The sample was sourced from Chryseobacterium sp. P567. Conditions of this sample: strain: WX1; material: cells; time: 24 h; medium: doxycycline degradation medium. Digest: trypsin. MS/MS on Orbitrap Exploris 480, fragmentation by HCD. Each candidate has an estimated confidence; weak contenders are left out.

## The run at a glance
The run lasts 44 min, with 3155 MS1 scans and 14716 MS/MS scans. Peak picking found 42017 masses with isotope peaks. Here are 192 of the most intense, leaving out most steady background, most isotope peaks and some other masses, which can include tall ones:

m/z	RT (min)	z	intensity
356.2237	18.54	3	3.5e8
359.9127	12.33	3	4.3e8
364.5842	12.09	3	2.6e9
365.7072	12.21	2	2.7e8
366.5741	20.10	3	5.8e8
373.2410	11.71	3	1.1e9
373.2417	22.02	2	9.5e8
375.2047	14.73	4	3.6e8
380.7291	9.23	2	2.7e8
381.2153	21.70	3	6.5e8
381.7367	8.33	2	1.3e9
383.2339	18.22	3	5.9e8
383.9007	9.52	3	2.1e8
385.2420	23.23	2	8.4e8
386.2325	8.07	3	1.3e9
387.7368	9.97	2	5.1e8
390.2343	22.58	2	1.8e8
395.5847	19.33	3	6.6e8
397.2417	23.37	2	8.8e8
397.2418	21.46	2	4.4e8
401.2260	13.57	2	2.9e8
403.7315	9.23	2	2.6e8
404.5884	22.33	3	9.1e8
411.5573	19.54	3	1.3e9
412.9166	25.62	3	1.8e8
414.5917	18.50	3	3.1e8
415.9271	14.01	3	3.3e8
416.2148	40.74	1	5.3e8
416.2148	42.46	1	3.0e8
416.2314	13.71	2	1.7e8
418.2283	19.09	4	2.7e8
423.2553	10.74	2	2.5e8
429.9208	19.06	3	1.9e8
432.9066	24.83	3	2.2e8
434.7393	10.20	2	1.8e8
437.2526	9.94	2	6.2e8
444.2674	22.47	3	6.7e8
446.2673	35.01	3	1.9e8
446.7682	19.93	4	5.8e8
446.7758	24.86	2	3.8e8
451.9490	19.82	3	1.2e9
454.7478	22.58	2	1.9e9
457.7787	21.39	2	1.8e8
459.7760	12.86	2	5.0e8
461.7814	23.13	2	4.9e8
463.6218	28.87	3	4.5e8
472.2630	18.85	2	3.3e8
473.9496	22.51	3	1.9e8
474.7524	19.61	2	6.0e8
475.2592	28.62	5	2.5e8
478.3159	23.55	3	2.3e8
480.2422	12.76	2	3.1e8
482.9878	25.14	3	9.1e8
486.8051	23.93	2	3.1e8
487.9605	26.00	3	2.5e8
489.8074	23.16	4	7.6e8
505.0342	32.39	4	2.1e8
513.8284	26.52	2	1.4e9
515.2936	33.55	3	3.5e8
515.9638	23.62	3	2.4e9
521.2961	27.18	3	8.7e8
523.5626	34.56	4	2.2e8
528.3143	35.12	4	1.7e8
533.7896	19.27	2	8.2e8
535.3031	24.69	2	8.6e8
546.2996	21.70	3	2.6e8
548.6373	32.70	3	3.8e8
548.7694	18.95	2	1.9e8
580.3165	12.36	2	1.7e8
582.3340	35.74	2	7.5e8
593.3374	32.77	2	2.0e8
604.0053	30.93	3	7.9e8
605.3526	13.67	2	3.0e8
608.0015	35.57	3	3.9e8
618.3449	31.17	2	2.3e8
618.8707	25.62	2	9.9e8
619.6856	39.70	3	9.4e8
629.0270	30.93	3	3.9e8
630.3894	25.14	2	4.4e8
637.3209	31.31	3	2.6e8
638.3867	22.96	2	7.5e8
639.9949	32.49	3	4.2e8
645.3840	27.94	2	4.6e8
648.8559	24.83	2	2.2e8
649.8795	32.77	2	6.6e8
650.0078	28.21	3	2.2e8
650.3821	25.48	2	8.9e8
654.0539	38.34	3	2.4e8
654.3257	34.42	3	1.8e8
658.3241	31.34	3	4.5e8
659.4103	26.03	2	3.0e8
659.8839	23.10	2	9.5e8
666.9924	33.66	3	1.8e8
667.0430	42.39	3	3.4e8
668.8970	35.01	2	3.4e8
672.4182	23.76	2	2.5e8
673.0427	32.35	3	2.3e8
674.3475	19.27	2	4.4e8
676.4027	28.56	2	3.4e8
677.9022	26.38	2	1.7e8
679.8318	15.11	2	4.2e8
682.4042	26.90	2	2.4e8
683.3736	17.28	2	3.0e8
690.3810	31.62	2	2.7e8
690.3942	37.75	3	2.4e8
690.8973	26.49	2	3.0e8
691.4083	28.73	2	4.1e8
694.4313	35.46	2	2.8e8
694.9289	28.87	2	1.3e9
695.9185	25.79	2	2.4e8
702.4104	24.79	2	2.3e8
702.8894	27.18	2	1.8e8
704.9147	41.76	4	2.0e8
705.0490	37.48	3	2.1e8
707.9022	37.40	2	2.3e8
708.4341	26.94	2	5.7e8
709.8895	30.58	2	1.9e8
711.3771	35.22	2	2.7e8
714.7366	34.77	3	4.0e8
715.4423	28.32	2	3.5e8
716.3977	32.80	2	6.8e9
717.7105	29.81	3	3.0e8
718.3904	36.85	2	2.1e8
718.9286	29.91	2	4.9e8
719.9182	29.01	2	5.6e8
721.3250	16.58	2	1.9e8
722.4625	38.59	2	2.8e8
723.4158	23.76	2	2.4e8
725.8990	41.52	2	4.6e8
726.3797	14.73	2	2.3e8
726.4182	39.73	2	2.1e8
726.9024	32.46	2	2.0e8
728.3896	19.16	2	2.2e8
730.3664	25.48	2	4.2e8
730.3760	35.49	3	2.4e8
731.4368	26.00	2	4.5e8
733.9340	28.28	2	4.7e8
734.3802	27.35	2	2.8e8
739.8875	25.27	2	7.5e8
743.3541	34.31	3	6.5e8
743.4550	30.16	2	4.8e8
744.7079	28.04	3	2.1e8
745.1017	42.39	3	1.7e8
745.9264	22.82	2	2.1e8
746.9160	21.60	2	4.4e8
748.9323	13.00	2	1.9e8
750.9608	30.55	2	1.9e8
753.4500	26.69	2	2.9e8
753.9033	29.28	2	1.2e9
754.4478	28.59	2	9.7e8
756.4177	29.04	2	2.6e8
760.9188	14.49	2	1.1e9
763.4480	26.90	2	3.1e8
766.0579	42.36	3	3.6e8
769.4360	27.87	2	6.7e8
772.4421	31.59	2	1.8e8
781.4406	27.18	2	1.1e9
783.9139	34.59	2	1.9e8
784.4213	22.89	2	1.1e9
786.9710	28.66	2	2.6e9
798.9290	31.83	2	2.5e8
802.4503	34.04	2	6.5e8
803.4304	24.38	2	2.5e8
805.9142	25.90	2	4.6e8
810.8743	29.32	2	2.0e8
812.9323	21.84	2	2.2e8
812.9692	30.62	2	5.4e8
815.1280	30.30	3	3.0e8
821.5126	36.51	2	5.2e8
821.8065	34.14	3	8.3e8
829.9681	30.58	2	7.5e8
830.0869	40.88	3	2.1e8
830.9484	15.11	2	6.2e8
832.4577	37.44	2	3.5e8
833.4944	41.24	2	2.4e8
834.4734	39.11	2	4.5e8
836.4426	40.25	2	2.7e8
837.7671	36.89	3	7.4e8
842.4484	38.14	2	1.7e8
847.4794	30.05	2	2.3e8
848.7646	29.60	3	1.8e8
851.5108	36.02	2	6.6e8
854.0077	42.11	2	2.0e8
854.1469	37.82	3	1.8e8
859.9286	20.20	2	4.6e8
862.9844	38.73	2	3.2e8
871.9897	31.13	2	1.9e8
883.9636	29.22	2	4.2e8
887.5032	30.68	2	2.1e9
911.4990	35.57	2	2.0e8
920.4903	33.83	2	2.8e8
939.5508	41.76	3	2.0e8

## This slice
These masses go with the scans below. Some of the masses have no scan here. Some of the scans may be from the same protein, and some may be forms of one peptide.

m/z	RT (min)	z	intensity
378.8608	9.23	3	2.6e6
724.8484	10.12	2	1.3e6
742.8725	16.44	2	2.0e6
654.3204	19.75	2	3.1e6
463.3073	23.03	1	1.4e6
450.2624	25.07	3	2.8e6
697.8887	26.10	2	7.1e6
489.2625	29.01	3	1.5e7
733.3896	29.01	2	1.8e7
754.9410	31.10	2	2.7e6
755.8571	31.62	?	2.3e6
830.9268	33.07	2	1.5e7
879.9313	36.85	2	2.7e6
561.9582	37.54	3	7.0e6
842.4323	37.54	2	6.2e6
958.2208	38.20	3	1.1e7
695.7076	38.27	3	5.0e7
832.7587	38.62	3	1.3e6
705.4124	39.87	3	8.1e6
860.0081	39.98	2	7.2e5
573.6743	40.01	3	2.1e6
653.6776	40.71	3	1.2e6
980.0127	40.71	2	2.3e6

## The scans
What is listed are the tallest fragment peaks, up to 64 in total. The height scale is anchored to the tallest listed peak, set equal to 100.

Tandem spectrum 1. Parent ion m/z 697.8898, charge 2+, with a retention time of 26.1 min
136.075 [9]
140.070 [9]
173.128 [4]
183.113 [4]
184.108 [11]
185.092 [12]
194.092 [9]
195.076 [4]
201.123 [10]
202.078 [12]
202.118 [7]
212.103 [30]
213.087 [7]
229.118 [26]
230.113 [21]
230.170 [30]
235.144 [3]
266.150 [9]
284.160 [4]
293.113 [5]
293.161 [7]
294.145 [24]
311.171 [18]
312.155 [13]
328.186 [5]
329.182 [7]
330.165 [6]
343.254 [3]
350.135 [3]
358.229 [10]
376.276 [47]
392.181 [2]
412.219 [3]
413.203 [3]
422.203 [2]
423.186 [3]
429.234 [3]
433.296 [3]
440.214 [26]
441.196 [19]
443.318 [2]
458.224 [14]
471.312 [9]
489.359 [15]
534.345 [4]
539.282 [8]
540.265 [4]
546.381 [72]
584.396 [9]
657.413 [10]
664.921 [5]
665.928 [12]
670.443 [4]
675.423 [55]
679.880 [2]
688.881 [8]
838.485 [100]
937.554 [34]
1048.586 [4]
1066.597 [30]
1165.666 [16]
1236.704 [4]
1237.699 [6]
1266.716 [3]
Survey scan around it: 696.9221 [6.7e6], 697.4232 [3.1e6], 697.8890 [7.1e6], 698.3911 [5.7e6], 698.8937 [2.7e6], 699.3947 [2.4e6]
ID: QTVEVYEGLK[+229.1629]
Match confidence: secure, 99%
Protein: 4Fe-4S dicluster domain-containing protein (EU348_18225, A0A411DRM4, Chryseobacterium indologenes)
Fragment matches:
Imm-Y 136.08
int. TV-CO 173.13
int. TV-H2O 183.11
int. TV 201.12
a2 202.12
b2-H2O 212.10
b2-NH3 213.09
int. VE 229.12
b2 230.11
whole tag 230.17
int. YE 293.11
b3-H2O 311.17
b3-NH3 312.16
int. VEV 328.19
b3 329.18
int. TVE 330.17
int. YEG 350.14
y1 376.28
int. EVY 392.18
int. TVEV 429.23
b4-H2O 440.21
b4-NH3 441.20
b4 458.22
y2 489.36
b5-H2O 539.28
b5-NH3 540.27
y3 546.38
y4-H2O 657.41
y4 675.42
parent-H2O²⁺ 688.88
y5 838.49
y6 937.55
y7-H2O 1048.59
y7 1066.60
y8 1165.67
y9 1266.72

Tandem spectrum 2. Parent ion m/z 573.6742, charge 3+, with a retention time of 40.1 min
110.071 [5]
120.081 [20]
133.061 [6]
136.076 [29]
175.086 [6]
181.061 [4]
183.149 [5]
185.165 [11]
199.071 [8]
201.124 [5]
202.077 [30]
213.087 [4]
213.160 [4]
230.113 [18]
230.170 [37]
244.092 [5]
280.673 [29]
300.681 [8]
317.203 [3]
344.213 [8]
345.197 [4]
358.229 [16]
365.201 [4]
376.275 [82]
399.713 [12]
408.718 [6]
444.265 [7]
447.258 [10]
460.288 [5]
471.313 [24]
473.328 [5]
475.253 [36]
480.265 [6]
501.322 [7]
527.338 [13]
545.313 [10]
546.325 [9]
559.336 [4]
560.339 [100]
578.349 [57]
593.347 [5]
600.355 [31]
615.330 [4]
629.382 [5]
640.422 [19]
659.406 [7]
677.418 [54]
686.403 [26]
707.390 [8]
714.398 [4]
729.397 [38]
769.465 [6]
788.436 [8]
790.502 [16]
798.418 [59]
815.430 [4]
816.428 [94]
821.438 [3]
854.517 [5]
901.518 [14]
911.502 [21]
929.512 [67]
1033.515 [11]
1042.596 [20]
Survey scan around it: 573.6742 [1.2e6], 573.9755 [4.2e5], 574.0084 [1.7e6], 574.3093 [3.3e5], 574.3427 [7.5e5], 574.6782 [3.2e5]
ID: [+229.1629]-QIEESLLVW[+15.9949]K[+229.1629]
Match confidence: probable, 90%
Protein: 4Fe-4S dicluster domain-containing protein (EU348_18225, A0A411DRM4, Chryseobacterium indologenes)
Fragment matches:
int. LV-CO 185.17
int. SL 201.12
int. LV 213.16
whole tag 230.17
b1 358.23
y1 376.28
b2 471.31
y7²⁺ 560.34
y2 578.35
b3 600.36
y3-H2O 659.41
y3 677.42
b4 729.40
a5 788.44
y4 790.50
b5-H2O 798.42
b5 816.43
a6 901.52
b6-H2O 911.50
b6 929.51
b7 1042.60

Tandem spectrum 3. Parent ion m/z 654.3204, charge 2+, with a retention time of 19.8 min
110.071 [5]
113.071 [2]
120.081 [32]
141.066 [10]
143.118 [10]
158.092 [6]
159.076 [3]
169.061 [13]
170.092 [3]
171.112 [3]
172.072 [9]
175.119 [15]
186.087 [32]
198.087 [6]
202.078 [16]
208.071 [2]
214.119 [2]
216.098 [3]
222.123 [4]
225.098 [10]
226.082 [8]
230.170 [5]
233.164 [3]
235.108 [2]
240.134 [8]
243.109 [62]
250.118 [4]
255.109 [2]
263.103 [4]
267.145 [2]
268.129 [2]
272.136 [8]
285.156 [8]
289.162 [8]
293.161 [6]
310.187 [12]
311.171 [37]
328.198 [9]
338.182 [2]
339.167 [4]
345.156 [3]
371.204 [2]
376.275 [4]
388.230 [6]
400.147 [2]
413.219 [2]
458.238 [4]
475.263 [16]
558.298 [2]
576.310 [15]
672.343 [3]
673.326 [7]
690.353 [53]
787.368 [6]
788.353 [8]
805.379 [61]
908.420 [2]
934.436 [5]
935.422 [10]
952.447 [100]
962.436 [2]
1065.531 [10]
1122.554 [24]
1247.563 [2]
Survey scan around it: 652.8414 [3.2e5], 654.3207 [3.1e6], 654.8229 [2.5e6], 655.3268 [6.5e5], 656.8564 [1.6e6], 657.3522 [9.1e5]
ID: ANGLFDNTSVNR
Match confidence: secure, 99%
Protein: a variant or close relative of TonB-dependent receptor (EU348_00040, A0A411DH30, Chryseobacterium indologenes)
Fragment matches:
Imm-F 120.08
int. GL-CO 143.12
a2 158.09
b2-NH3 169.06
int. GL 171.11
int. NG 172.07
y1 175.12
b2 186.09
int. NT-H2O 198.09
int. VN 214.12
int. NT 216.10
b3-H2O 225.10
b3-NH3 226.08
int. FD-CO 235.11
b3 243.11
int. FD 263.10
y2-NH3 272.14
int. NGL 285.16
y2 289.16
b4-H2O 338.18
b4-NH3 339.17
y3-NH3 371.20
y3 388.23
y4-NH3 458.24
y4 475.26
y5-H2O 558.30
y5 576.31
y6-H2O 672.34
y6-NH3 673.33
y6 690.35
y7-H2O 787.37
y7-NH3 788.35
y7 805.38
y8-H2O 934.44
y8-NH3 935.42
y8 952.45
y9 1065.53
y10 1122.55

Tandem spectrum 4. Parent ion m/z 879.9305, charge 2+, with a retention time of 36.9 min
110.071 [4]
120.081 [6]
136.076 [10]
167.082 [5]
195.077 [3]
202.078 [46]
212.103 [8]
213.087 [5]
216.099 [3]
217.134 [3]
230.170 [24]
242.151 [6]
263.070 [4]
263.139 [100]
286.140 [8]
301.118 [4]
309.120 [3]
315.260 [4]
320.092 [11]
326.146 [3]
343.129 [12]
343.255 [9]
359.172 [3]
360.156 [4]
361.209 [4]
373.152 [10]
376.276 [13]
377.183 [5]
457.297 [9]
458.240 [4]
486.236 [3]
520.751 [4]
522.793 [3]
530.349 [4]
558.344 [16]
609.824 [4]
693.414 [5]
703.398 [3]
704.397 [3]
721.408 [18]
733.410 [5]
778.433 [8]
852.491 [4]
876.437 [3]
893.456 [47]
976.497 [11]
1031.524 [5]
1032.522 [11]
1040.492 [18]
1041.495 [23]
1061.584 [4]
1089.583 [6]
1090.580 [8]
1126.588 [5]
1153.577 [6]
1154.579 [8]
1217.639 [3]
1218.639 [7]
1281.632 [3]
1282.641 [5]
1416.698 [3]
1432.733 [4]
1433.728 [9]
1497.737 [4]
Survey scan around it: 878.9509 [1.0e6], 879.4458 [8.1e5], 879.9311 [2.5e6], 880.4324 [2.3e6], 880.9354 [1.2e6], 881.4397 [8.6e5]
ID: [+229.1629]-LNTYGDM[+15.9949]LQTNPF
Match confidence: secure, 99%
Protein: TonB-dependent receptor (EU348_00040, A0A411DH30, Chryseobacterium indologenes)
Fragment matches:
Imm-F 120.08
Imm-Y 136.08
int. NP 212.10
int. NT 216.10
whole tag 230.17
int. LQ 242.15
int. DM[+15.9949] 263.07
y2 263.14
a1 315.26
int. GDM[+15.9949] 320.09
b1 343.26
y3-H2O 359.17
y3-NH3 360.16
y3 377.18
b2 457.30
a3 530.35
b3 558.34
a4 693.41
b4-H2O 703.40
b4 721.41
b5 778.43
b6-NH3 876.44
b6 893.46
b7-CH4SO 976.50
b7 1040.49
b7 iso1 1041.50
b8-CH4SO 1089.58
b8-CH4SO iso1 1090.58
b8 1153.58
b8 iso1 1154.58
b9-CH4SO 1217.64
b9 1281.63
b11-CH4SO 1432.73

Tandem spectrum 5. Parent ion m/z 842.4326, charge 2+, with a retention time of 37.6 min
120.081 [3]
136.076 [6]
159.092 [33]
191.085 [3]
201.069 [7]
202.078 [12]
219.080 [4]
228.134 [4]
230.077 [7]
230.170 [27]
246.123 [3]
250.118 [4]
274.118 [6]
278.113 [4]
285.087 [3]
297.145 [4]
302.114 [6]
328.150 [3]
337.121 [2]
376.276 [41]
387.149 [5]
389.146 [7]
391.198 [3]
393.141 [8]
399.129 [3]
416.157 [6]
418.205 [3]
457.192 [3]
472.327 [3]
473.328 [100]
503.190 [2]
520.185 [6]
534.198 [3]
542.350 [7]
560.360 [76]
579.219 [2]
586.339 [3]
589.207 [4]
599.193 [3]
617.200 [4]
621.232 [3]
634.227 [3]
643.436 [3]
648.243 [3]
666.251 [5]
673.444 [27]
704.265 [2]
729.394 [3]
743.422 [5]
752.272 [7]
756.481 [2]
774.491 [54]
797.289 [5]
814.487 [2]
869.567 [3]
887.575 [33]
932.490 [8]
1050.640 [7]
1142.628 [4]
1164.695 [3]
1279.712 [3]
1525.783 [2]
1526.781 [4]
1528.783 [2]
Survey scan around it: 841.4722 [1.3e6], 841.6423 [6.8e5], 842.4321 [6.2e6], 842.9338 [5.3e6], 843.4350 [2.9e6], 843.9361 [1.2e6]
ID: MSWDNYLTISPK[+229.1629]
Match confidence: secure, 99%
Protein: 4Fe-4S dicluster domain-containing protein (EU348_18225, A0A411DRM4, Chryseobacterium indologenes)
Fragment matches:
Imm-Y 136.08
Imm-W 159.09
a2 191.09
b2-H2O 201.07
b2 219.08
int. DN 230.08
whole tag 230.17
int. SW-CO 246.12
int. NY-CO 250.12
int. SW 274.12
int. NY 278.11
int. WD 302.11
y1 376.28
b3-H2O 387.15
int. SWD 389.15
int. NYL 391.20
int. DNY 393.14
int. WDN 416.16
y2 473.33
int. SWDN 503.19
b4 520.19
y3-H2O 542.35
y3 560.36
int. WDNY 579.22
b5-NH3 617.20
b5 634.23
y4 673.44
y5-H2O 756.48
y5 774.49
b6 797.29
y6-H2O 869.57
y6 887.58
y7 1050.64
y9 1279.71

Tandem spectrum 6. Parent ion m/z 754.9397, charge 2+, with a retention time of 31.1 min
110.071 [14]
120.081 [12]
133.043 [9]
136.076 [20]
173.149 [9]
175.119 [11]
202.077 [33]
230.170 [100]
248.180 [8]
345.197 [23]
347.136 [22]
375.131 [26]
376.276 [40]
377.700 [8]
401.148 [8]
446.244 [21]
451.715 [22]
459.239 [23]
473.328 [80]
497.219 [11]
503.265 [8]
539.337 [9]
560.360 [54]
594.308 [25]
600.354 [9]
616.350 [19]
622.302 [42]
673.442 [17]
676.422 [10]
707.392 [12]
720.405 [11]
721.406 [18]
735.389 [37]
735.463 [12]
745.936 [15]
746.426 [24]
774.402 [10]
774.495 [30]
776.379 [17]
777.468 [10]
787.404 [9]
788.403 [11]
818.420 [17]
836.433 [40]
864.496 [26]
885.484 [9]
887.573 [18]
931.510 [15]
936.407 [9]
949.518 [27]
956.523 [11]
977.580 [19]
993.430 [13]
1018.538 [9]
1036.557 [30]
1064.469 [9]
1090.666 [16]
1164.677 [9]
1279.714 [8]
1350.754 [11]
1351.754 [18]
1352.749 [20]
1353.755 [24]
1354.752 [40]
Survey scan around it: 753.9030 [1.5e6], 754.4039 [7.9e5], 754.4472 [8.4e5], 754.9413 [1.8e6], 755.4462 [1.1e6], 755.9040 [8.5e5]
Relative to scan 5, this peptide measures about 174.99 Da lighter. Shared peaks include that scan's y1, y2, y3, y4, y5 and y6. Shifted by that mass: scan 5's b4 to 345.20 (b1 here), b5 to 459.24 (b2 here), b6 to 622.30 (b3 here).
ID: [+229.1629]-DNYLTISPK[+229.1629]
Match confidence: secure, 99%
Protein: 4Fe-4S dicluster domain-containing protein (EU348_18225, A0A411DRM4, Chryseobacterium indologenes)
Fragment matches:
Imm-Y 136.08
whole tag 230.17
b1 345.20
y1 376.28
b2 459.24
y2 473.33
y3 560.36
a3 594.31
b3 622.30
y4 673.44
a4 707.39
b4 735.39
parent-H2O²⁺ 745.94
parent-NH3²⁺ 746.43
y5 774.50
b5-H2O 818.42
b5 836.43
y6 887.57
b6-H2O 931.51
b6 949.52
b7-H2O 1018.54
b7 1036.56
y8 1164.68

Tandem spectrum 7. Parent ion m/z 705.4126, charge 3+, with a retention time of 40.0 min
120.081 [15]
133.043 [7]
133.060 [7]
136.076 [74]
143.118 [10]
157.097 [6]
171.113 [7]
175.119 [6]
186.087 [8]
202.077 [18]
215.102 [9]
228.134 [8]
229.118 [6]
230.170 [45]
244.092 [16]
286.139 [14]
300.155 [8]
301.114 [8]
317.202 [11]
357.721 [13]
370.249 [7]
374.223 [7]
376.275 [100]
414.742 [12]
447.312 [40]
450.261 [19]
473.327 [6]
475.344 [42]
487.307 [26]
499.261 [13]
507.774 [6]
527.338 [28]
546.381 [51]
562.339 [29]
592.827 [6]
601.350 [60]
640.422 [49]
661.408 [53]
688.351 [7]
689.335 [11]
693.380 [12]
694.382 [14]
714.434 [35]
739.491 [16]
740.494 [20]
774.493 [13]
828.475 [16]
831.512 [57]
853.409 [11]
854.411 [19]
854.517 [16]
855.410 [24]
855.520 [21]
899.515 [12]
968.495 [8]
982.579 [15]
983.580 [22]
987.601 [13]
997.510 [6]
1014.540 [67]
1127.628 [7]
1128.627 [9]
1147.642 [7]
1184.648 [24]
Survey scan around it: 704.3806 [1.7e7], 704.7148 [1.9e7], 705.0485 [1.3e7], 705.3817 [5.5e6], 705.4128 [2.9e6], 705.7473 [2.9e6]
ID: [+229.1629]-SGINLNADLGVGLDAVK[+229.1629]
Match confidence: secure, 99%
Protein: TonB-dependent receptor (EU348_00040, A0A411DH30, Chryseobacterium indologenes)
Fragment matches:
int. GI-CO 143.12
int. GV 157.10
int. GI 171.11
int. NA 186.09
int. IN 228.13
int. DL 229.12
whole tag 230.17
int. DLG 286.14
int. ADL 300.16
int. NAD 301.11
b1 317.20
b2 374.22
y1 376.28
y2 475.34
b3 487.31
y3 546.38
b4 601.35
y4 661.41
b5 714.43
y5 774.49
b6 828.48
y6 831.51
b7 899.52
y8 987.60
b8-NH3 997.51
b8 1014.54
b9 1127.63
b9 iso1 1128.63
b10 1184.65

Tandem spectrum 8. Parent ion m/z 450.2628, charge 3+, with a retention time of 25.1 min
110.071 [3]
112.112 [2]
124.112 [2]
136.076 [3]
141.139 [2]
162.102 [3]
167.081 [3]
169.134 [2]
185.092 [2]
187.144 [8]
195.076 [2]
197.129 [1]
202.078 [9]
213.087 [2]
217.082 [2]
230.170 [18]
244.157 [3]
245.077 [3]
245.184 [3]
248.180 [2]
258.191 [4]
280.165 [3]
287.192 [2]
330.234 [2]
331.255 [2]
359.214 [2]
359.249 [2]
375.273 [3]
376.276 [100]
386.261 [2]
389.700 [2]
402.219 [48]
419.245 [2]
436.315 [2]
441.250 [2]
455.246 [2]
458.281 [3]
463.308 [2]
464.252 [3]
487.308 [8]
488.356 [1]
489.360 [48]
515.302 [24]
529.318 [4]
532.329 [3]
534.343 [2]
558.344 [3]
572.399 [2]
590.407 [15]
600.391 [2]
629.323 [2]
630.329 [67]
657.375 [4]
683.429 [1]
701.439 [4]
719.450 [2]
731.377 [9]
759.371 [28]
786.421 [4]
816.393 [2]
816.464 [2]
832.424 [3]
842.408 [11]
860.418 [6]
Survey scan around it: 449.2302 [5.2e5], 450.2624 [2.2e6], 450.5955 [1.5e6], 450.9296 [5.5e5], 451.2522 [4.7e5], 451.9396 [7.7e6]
ID: [+229.1629]-GDIDETLK[+229.1629]
Match confidence: secure, 99%
Protein: TonB-dependent receptor (EU348_00040, A0A411DH30, Chryseobacterium indologenes)
Fragment matches:
int. DE-CO 217.08
whole tag 230.17
int. DE 245.08
y2²⁺ 245.18
b1 287.19
y1-NH3 359.25
y1 376.28
b2 402.22
a3 487.31
y2 489.36
b3 515.30
y3-H2O 572.40
y3 590.41
b4 630.33
y4-H2O 701.44
y4 719.45
a5 731.38
b5 759.37
y5-H2O 816.46
a6 832.42
b6-H2O 842.41
b6 860.42

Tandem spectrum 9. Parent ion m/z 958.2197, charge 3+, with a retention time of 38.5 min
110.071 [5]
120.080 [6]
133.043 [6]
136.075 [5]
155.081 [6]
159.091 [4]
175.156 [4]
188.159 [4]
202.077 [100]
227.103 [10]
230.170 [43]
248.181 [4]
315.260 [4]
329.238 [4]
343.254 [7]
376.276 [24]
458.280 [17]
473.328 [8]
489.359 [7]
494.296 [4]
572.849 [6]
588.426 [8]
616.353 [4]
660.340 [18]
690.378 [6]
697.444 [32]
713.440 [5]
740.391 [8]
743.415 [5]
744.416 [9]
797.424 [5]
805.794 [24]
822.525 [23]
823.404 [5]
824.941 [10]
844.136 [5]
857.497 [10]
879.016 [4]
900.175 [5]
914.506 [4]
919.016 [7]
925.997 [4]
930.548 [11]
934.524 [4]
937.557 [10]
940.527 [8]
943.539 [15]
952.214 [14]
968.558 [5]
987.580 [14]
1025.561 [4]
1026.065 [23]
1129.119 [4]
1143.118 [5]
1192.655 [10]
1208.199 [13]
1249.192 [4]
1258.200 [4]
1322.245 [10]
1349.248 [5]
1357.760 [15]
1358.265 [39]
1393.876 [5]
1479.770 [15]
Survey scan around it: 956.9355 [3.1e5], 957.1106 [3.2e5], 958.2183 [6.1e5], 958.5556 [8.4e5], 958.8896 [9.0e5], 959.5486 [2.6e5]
ID: [+229.1629]-LDGK[+229.1629]DETFDK[+229.1629]VDSFVIK[+229.1629]
Match confidence: secure, 99%
Protein: 4Fe-4S dicluster domain-containing protein (EU348_18225, A0A411DRM4, Chryseobacterium indologenes)
Fragment matches:
Imm-F 120.08
whole tag 230.17
a1 315.26
b1 343.25
y1 376.28
b2 458.28
y2 489.36
b5²⁺ 494.30
y3 588.43
y8²⁺ 697.44
b9²⁺ 740.39
y15³⁺ 805.79
y5 822.53
y16³⁺ 844.14
y11²⁺ 879.02
b10²⁺ 919.02
y12-H2O²⁺ 934.52
y6 937.56
y12²⁺ 943.54
parent-H2O³⁺ 952.21
b11²⁺ 968.56
b5 987.58
b12²⁺ 1026.07
b14²⁺ 1143.12
b15²⁺ 1192.66
y15²⁺ 1208.20
b16²⁺ 1249.19
y8 1393.88
b9 1479.77

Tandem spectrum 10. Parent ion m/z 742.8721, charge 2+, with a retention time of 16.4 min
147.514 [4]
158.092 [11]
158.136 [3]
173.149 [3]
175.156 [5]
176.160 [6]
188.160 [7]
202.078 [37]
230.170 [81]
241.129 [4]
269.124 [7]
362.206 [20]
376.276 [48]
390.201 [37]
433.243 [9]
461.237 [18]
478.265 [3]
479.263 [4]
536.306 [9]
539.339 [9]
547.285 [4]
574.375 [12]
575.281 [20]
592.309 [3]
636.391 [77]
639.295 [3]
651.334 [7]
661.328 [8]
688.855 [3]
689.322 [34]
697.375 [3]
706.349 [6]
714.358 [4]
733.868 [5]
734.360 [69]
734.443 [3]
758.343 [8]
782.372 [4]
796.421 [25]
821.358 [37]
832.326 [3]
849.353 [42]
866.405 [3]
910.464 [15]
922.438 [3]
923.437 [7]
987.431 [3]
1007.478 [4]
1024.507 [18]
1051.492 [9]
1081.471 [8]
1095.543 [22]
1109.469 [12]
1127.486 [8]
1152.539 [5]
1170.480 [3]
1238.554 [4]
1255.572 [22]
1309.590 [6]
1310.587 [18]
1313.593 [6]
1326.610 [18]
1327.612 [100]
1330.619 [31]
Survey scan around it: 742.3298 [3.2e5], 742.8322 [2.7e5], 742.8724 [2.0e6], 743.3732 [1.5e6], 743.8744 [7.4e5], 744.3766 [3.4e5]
ID: [+229.1629]-C[+57.0215]ANNC[+57.0215]PYK[+229.1629]
Match confidence: secure, 99%
Protein: 4Fe-4S dicluster domain-containing protein (EU348_18225, A0A411DRM4, Chryseobacterium indologenes)
Fragment matches:
whole tag 230.17
a1 362.21
y1 376.28
b1 390.20
a2 433.24
b2 461.24
y2 539.34
a3 547.29
b3 575.28
y3 636.39
a4 661.33
b4 689.32
parent-H2O²⁺ 733.87
parent-NH3²⁺ 734.36
y4 796.42
a5 821.36
b5-NH3 832.33
b5 849.35
y5 910.46
y6-NH3 1007.48
y6 1024.51
a7 1081.47
y7 1095.54
b7 1109.47

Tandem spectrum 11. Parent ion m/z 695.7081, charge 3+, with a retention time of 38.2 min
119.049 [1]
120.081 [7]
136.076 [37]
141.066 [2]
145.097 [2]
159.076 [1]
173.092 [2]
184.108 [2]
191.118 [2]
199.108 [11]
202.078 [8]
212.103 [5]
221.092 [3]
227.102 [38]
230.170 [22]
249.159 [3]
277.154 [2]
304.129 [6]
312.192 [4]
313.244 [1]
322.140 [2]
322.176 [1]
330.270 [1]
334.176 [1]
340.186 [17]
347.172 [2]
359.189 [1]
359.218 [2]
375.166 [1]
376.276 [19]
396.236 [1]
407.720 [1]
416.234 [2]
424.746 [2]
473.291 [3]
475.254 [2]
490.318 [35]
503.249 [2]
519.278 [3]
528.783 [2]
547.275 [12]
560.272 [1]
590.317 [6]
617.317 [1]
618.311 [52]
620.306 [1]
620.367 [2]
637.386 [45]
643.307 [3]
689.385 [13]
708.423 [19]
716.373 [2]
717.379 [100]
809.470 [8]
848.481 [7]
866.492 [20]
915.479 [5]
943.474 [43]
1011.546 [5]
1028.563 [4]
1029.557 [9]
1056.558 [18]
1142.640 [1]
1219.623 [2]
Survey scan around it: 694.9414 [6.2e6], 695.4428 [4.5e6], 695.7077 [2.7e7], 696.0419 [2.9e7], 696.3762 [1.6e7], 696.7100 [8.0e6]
ID: [+229.1629]-EGMAVPELYGTAFNK[+229.1629]
Match confidence: secure, 99%
Protein: 4Fe-4S dicluster domain-containing protein (EU348_18225, A0A411DRM4, Chryseobacterium indologenes)
Fragment matches:
Imm-F 120.08
Imm-Y 136.08
int. GT-H2O 141.07
int. TA-CO 145.10
int. GT 159.08
int. TA 173.09
int. PE-CO 199.11
int. YG 221.09
int. PE 227.10
whole tag 230.17
int. LY-CO 249.16
int. LY 277.15
int. YGT-H2O 304.13
int. YGT 322.14
int. PEL-H2O 322.18
int. LYG 334.18
int. PEL 340.19
y1 376.28
y5-H2O²⁺ 396.24
b2 416.23
y6-H2O²⁺ 424.75
y2-NH3 473.29
y2 490.32
int. PELY 503.25
a3 519.28
b3 547.28
int. PELYG 560.27
a4 590.32
b4 618.31
y3 637.39
a5 689.39
y4 708.42
b5 717.38
y5 809.47
y6-H2O 848.48
y6 866.49
a7 915.48
b7 943.47
y7-H2O 1011.55
a8 1028.56
y7 1029.56
b8 1056.56
y8 1142.64
b9 1219.62

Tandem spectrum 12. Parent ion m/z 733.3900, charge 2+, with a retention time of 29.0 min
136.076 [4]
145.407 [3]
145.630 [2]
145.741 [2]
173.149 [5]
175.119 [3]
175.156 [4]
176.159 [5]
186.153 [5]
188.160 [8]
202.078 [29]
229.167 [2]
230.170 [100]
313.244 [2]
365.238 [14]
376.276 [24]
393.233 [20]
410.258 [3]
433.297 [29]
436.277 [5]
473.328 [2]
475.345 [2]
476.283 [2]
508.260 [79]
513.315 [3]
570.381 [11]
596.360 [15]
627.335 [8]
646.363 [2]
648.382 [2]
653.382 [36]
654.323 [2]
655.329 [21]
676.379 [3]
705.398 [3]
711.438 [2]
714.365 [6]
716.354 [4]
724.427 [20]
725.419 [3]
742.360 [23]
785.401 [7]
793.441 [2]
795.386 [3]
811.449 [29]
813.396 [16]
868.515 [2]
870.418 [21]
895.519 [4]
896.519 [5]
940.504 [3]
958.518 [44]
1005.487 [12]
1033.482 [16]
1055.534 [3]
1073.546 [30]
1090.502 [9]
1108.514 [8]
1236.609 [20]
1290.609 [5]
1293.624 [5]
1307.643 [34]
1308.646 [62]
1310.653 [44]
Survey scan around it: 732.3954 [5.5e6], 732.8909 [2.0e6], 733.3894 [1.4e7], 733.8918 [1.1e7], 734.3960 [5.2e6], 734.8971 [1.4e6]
ID: [+229.1629]-YDFSAGYGK[+229.1629]
Match confidence: secure, 99%
Protein: TonB-dependent receptor (EU348_00040, A0A411DH30, Chryseobacterium indologenes)
Fragment matches:
Imm-Y 136.08
whole tag 230.17
a1 365.24
y1 376.28
b1 393.23
y2 433.30
b2 508.26
y3 596.36
a3 627.34
y4 653.38
b3 655.33
a4 714.37
b4 742.36
a5 785.40
y6-H2O 793.44
b5-H2O 795.39
y6 811.45
b5 813.40
b6 870.42
y7-H2O 940.50
y7 958.52
a7 1005.49
b7 1033.48
y8-H2O 1055.53
y8 1073.55
b8 1090.50

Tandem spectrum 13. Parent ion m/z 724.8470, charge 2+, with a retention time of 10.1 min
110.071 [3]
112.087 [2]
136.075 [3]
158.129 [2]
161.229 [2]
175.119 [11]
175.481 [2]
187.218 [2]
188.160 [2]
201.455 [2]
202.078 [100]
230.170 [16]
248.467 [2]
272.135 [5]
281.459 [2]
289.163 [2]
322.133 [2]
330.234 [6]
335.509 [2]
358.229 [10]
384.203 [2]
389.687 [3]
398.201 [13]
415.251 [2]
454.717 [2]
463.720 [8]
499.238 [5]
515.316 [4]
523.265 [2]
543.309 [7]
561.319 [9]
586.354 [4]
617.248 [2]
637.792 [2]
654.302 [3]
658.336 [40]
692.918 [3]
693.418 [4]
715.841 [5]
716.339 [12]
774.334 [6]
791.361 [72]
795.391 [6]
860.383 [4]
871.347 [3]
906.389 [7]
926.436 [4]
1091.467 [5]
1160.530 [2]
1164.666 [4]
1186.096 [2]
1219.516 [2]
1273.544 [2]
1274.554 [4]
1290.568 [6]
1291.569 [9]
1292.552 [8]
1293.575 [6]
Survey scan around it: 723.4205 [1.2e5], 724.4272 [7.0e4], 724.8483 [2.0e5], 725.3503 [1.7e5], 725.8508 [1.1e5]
ID: [+229.1629]-QGQN[+0.9840]HMAYNR
Match confidence: secure, 99%
Protein: 4Fe-4S dicluster domain-containing protein (EU348_18225, A0A411DRM4, Chryseobacterium indologenes)
Fragment matches:
Imm-H 110.07
Imm-R-NH3 112.09
Imm-Y 136.08
y1 175.12
whole tag 230.17
y2-NH3 272.14
y2 289.16
a1 330.23
b1 358.23
b5-NH3²⁺ 389.69
b5²⁺ 398.20
b2 415.25
b6-H2O²⁺ 454.72
b6²⁺ 463.72
b7²⁺ 499.24
a3 515.32
y4 523.27
b3 543.31
b9²⁺ 637.79
y5 654.30
b4 658.34
parent-H2O²⁺ 715.84
parent-NH3²⁺ 716.34
y6-NH3 774.33
y6 791.36
b5 795.39
y7 906.39
b6 926.44
y9 1091.47
b8 1160.53

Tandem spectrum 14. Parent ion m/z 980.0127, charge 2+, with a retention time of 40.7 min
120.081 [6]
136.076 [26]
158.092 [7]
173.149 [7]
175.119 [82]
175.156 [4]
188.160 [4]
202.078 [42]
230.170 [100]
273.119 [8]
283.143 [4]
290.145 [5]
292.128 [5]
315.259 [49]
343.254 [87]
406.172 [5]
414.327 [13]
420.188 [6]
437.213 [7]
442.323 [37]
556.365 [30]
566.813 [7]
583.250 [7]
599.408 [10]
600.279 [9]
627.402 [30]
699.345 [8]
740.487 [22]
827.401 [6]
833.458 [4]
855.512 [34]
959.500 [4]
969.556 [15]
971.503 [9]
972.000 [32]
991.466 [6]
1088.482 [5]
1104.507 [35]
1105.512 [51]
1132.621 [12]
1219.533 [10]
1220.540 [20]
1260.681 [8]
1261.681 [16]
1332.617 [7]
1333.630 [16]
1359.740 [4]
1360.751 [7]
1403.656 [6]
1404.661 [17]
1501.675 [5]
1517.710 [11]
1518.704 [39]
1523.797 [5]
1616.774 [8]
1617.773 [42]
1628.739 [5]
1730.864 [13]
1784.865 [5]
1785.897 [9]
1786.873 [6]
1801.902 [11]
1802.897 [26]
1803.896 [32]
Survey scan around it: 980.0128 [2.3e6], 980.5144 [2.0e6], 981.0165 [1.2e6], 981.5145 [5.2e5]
ID: [+229.1629]-LINAVDNYQVYFDR
Match confidence: secure, 99%
Protein: a variant or close relative of Alkaline phosphatase family protein (EU348_04510, A0A411DJM1, Chryseobacterium indologenes)
Fragment matches:
Imm-F 120.08
Imm-Y 136.08
y1-NH3 158.09
y1 175.12
whole tag 230.17
y2-NH3 273.12
y2 290.15
int. YQ 292.13
a1 315.26
b1 343.25
int. NYQ 406.17
y3-NH3 420.19
y3 437.21
y4-NH3 583.25
y4 600.28
y5 699.35
b5 740.49
y6 827.40
b6 855.51
b7 969.56
parent-NH3²⁺ 971.50
y8 1104.51
b8 1132.62
y9 1219.53
b9 1260.68
b10 1359.74
y13 1616.77

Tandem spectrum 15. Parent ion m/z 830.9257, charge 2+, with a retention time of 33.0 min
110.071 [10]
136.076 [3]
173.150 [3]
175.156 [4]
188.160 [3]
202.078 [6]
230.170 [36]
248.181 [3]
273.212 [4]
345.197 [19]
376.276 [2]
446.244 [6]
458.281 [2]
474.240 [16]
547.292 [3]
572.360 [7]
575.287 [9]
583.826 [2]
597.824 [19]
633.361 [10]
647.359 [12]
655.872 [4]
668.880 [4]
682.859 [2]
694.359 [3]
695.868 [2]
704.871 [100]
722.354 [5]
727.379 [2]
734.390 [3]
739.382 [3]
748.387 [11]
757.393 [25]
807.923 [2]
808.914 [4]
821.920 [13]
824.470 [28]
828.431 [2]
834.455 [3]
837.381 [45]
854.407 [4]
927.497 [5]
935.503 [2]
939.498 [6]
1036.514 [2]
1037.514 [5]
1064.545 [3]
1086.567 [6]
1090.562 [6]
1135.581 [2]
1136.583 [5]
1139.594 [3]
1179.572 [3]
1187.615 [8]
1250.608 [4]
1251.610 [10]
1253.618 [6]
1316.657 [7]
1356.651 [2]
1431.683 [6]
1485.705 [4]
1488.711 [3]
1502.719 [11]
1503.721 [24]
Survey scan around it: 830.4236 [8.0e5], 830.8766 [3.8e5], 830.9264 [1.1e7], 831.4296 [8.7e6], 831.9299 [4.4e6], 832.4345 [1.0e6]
ID: [+229.1629]-DETFDK[+229.1629]VDSF
Match confidence: secure, 99%
Protein: 4Fe-4S dicluster domain-containing protein (EU348_18225, A0A411DRM4, Chryseobacterium indologenes)
Fragment matches:
whole tag 230.17
b1 345.20
a2 446.24
b2 474.24
a3 547.29
int. DK[+229.1629]V 572.36
b3 575.29
b6²⁺ 597.82
b7²⁺ 647.36
a4 694.36
b8-H2O²⁺ 695.87
b8²⁺ 704.87
b4 722.35
b9-H2O²⁺ 739.38
b9²⁺ 748.39
parent-H2O²⁺ 821.92
y5 824.47
b5 837.38
y6 939.50
y7 1086.57
y8 1187.62
y9 1316.66

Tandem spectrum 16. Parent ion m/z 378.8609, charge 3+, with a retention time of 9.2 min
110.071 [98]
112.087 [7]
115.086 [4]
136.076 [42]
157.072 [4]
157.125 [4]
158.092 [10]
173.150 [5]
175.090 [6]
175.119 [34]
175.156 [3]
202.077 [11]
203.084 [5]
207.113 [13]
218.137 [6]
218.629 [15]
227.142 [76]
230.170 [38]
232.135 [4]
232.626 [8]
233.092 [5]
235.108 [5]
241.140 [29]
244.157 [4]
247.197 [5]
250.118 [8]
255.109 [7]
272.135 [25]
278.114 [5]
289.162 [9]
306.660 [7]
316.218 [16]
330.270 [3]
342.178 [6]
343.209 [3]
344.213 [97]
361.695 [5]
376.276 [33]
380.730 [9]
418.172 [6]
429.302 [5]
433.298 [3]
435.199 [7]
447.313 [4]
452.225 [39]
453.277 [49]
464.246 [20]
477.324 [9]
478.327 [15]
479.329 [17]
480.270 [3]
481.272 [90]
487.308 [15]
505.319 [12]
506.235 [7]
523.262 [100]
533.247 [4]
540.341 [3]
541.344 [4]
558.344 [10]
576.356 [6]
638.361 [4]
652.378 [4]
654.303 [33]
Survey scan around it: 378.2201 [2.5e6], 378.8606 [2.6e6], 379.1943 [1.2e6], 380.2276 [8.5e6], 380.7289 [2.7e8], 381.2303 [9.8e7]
Against scan 13, the neutral mass is about 314.12 Da lighter. The peaks in common include that scan's y1, y2, y4 and y5. Moved by the same mass, divided by the ion's charge: that scan's b4 to 344.21 (b1 here), b5 to 481.27 (b2 here), b5²⁺ to 241.14 (b2²⁺ here), b6²⁺ to 306.66 (b3²⁺ here), b7²⁺ to 342.18 (b4²⁺ here).
ID: [+229.1629]-NHMAYNR
Match confidence: secure, 99%
Protein: 4Fe-4S dicluster domain-containing protein (EU348_18225, A0A411DRM4, Chryseobacterium indologenes)
Fragment matches:
Imm-H 110.07
Imm-R-NH3 112.09
Imm-Y 136.08
y1-NH3 158.09
int. MA-CO 175.09
y1 175.12
int. MA 203.08
int. AY-CO 207.11
whole tag 230.17
b2-H2O²⁺ 232.14
b2-NH3²⁺ 232.63
int. AY 235.11
b2²⁺ 241.14
int. YN-CO 250.12
y2-NH3 272.14
int. YN 278.11
y2 289.16
b3²⁺ 306.66
a1 316.22
b4²⁺ 342.18
b1 344.21
y3-NH3 435.20
y3 452.23
a2 453.28
b2-NH3 464.25
b2 481.27
y4-NH3 506.24
y4 523.26
y5 654.30

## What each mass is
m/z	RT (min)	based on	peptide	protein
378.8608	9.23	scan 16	[+229.1629]-NHMAYNR	4Fe-4S dicluster domain-containing protein (A0A411DRM4)
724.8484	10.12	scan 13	[+229.1629]-QGQN[+0.9840]HMAYNR	4Fe-4S dicluster domain-containing protein (A0A411DRM4)
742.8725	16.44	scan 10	[+229.1629]-C[+57.0215]ANNC[+57.0215]PYK[+229.1629]	4Fe-4S dicluster domain-containing protein (A0A411DRM4)
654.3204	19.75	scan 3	ANGLFDNTSVNR	a variant or close relative of TonB-dependent receptor (A0A411DH30)
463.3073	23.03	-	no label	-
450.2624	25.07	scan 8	[+229.1629]-GDIDETLK[+229.1629]	TonB-dependent receptor (A0A411DH30)
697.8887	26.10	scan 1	QTVEVYEGLK[+229.1629]	4Fe-4S dicluster domain-containing protein (A0A411DRM4)
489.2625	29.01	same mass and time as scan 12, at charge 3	[+229.1629]-YDFSAGYGK[+229.1629]	TonB-dependent receptor (A0A411DH30)
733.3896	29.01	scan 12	[+229.1629]-YDFSAGYGK[+229.1629]	TonB-dependent receptor (A0A411DH30)
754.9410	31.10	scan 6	[+229.1629]-DNYLTISPK[+229.1629]	4Fe-4S dicluster domain-containing protein (A0A411DRM4)
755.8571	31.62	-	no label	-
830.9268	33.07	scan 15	[+229.1629]-DETFDK[+229.1629]VDSF	4Fe-4S dicluster domain-containing protein (A0A411DRM4)
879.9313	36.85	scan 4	[+229.1629]-LNTYGDM[+15.9949]LQTNPF	TonB-dependent receptor (A0A411DH30)
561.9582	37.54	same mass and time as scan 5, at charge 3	MSWDNYLTISPK[+229.1629]	4Fe-4S dicluster domain-containing protein (A0A411DRM4)
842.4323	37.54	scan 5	MSWDNYLTISPK[+229.1629]	4Fe-4S dicluster domain-containing protein (A0A411DRM4)
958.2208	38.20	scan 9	[+229.1629]-LDGK[+229.1629]DETFDK[+229.1629]VDSFVIK[+229.1629]	4Fe-4S dicluster domain-containing protein (A0A411DRM4)
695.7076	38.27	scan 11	[+229.1629]-EGMAVPELYGTAFNK[+229.1629]	4Fe-4S dicluster domain-containing protein (A0A411DRM4)
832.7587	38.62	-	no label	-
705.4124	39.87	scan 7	[+229.1629]-SGINLNADLGVGLDAVK[+229.1629]	TonB-dependent receptor (A0A411DH30)
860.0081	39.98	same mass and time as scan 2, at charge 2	[+229.1629]-QIEESLLVW[+15.9949]K[+229.1629]	4Fe-4S dicluster domain-containing protein (A0A411DRM4)
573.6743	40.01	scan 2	[+229.1629]-QIEESLLVW[+15.9949]K[+229.1629]	4Fe-4S dicluster domain-containing protein (A0A411DRM4)
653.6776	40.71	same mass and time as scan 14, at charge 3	[+229.1629]-LINAVDNYQVYFDR	a variant or close relative of Alkaline phosphatase family protein (A0A411DJM1)
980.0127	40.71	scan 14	[+229.1629]-LINAVDNYQVYFDR	a variant or close relative of Alkaline phosphatase family protein (A0A411DJM1)

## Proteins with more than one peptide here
- Scans 1, 2, 5, 6, 9, 10, 11, 13, 15 and 16: 10 peptides of 4Fe-4S dicluster domain-containing protein (EU348_18225, A0A411DRM4, Chryseobacterium indologenes). These scans cover residues 153-169, 472-481, 578-589, 802-826, 869-878 and 885-892 of its 1020 residues.
- Scans 3, 4, 7, 8 and 12: 5 peptides of TonB-dependent receptor (EU348_00040, A0A411DH30, Chryseobacterium indologenes) or of its close relatives.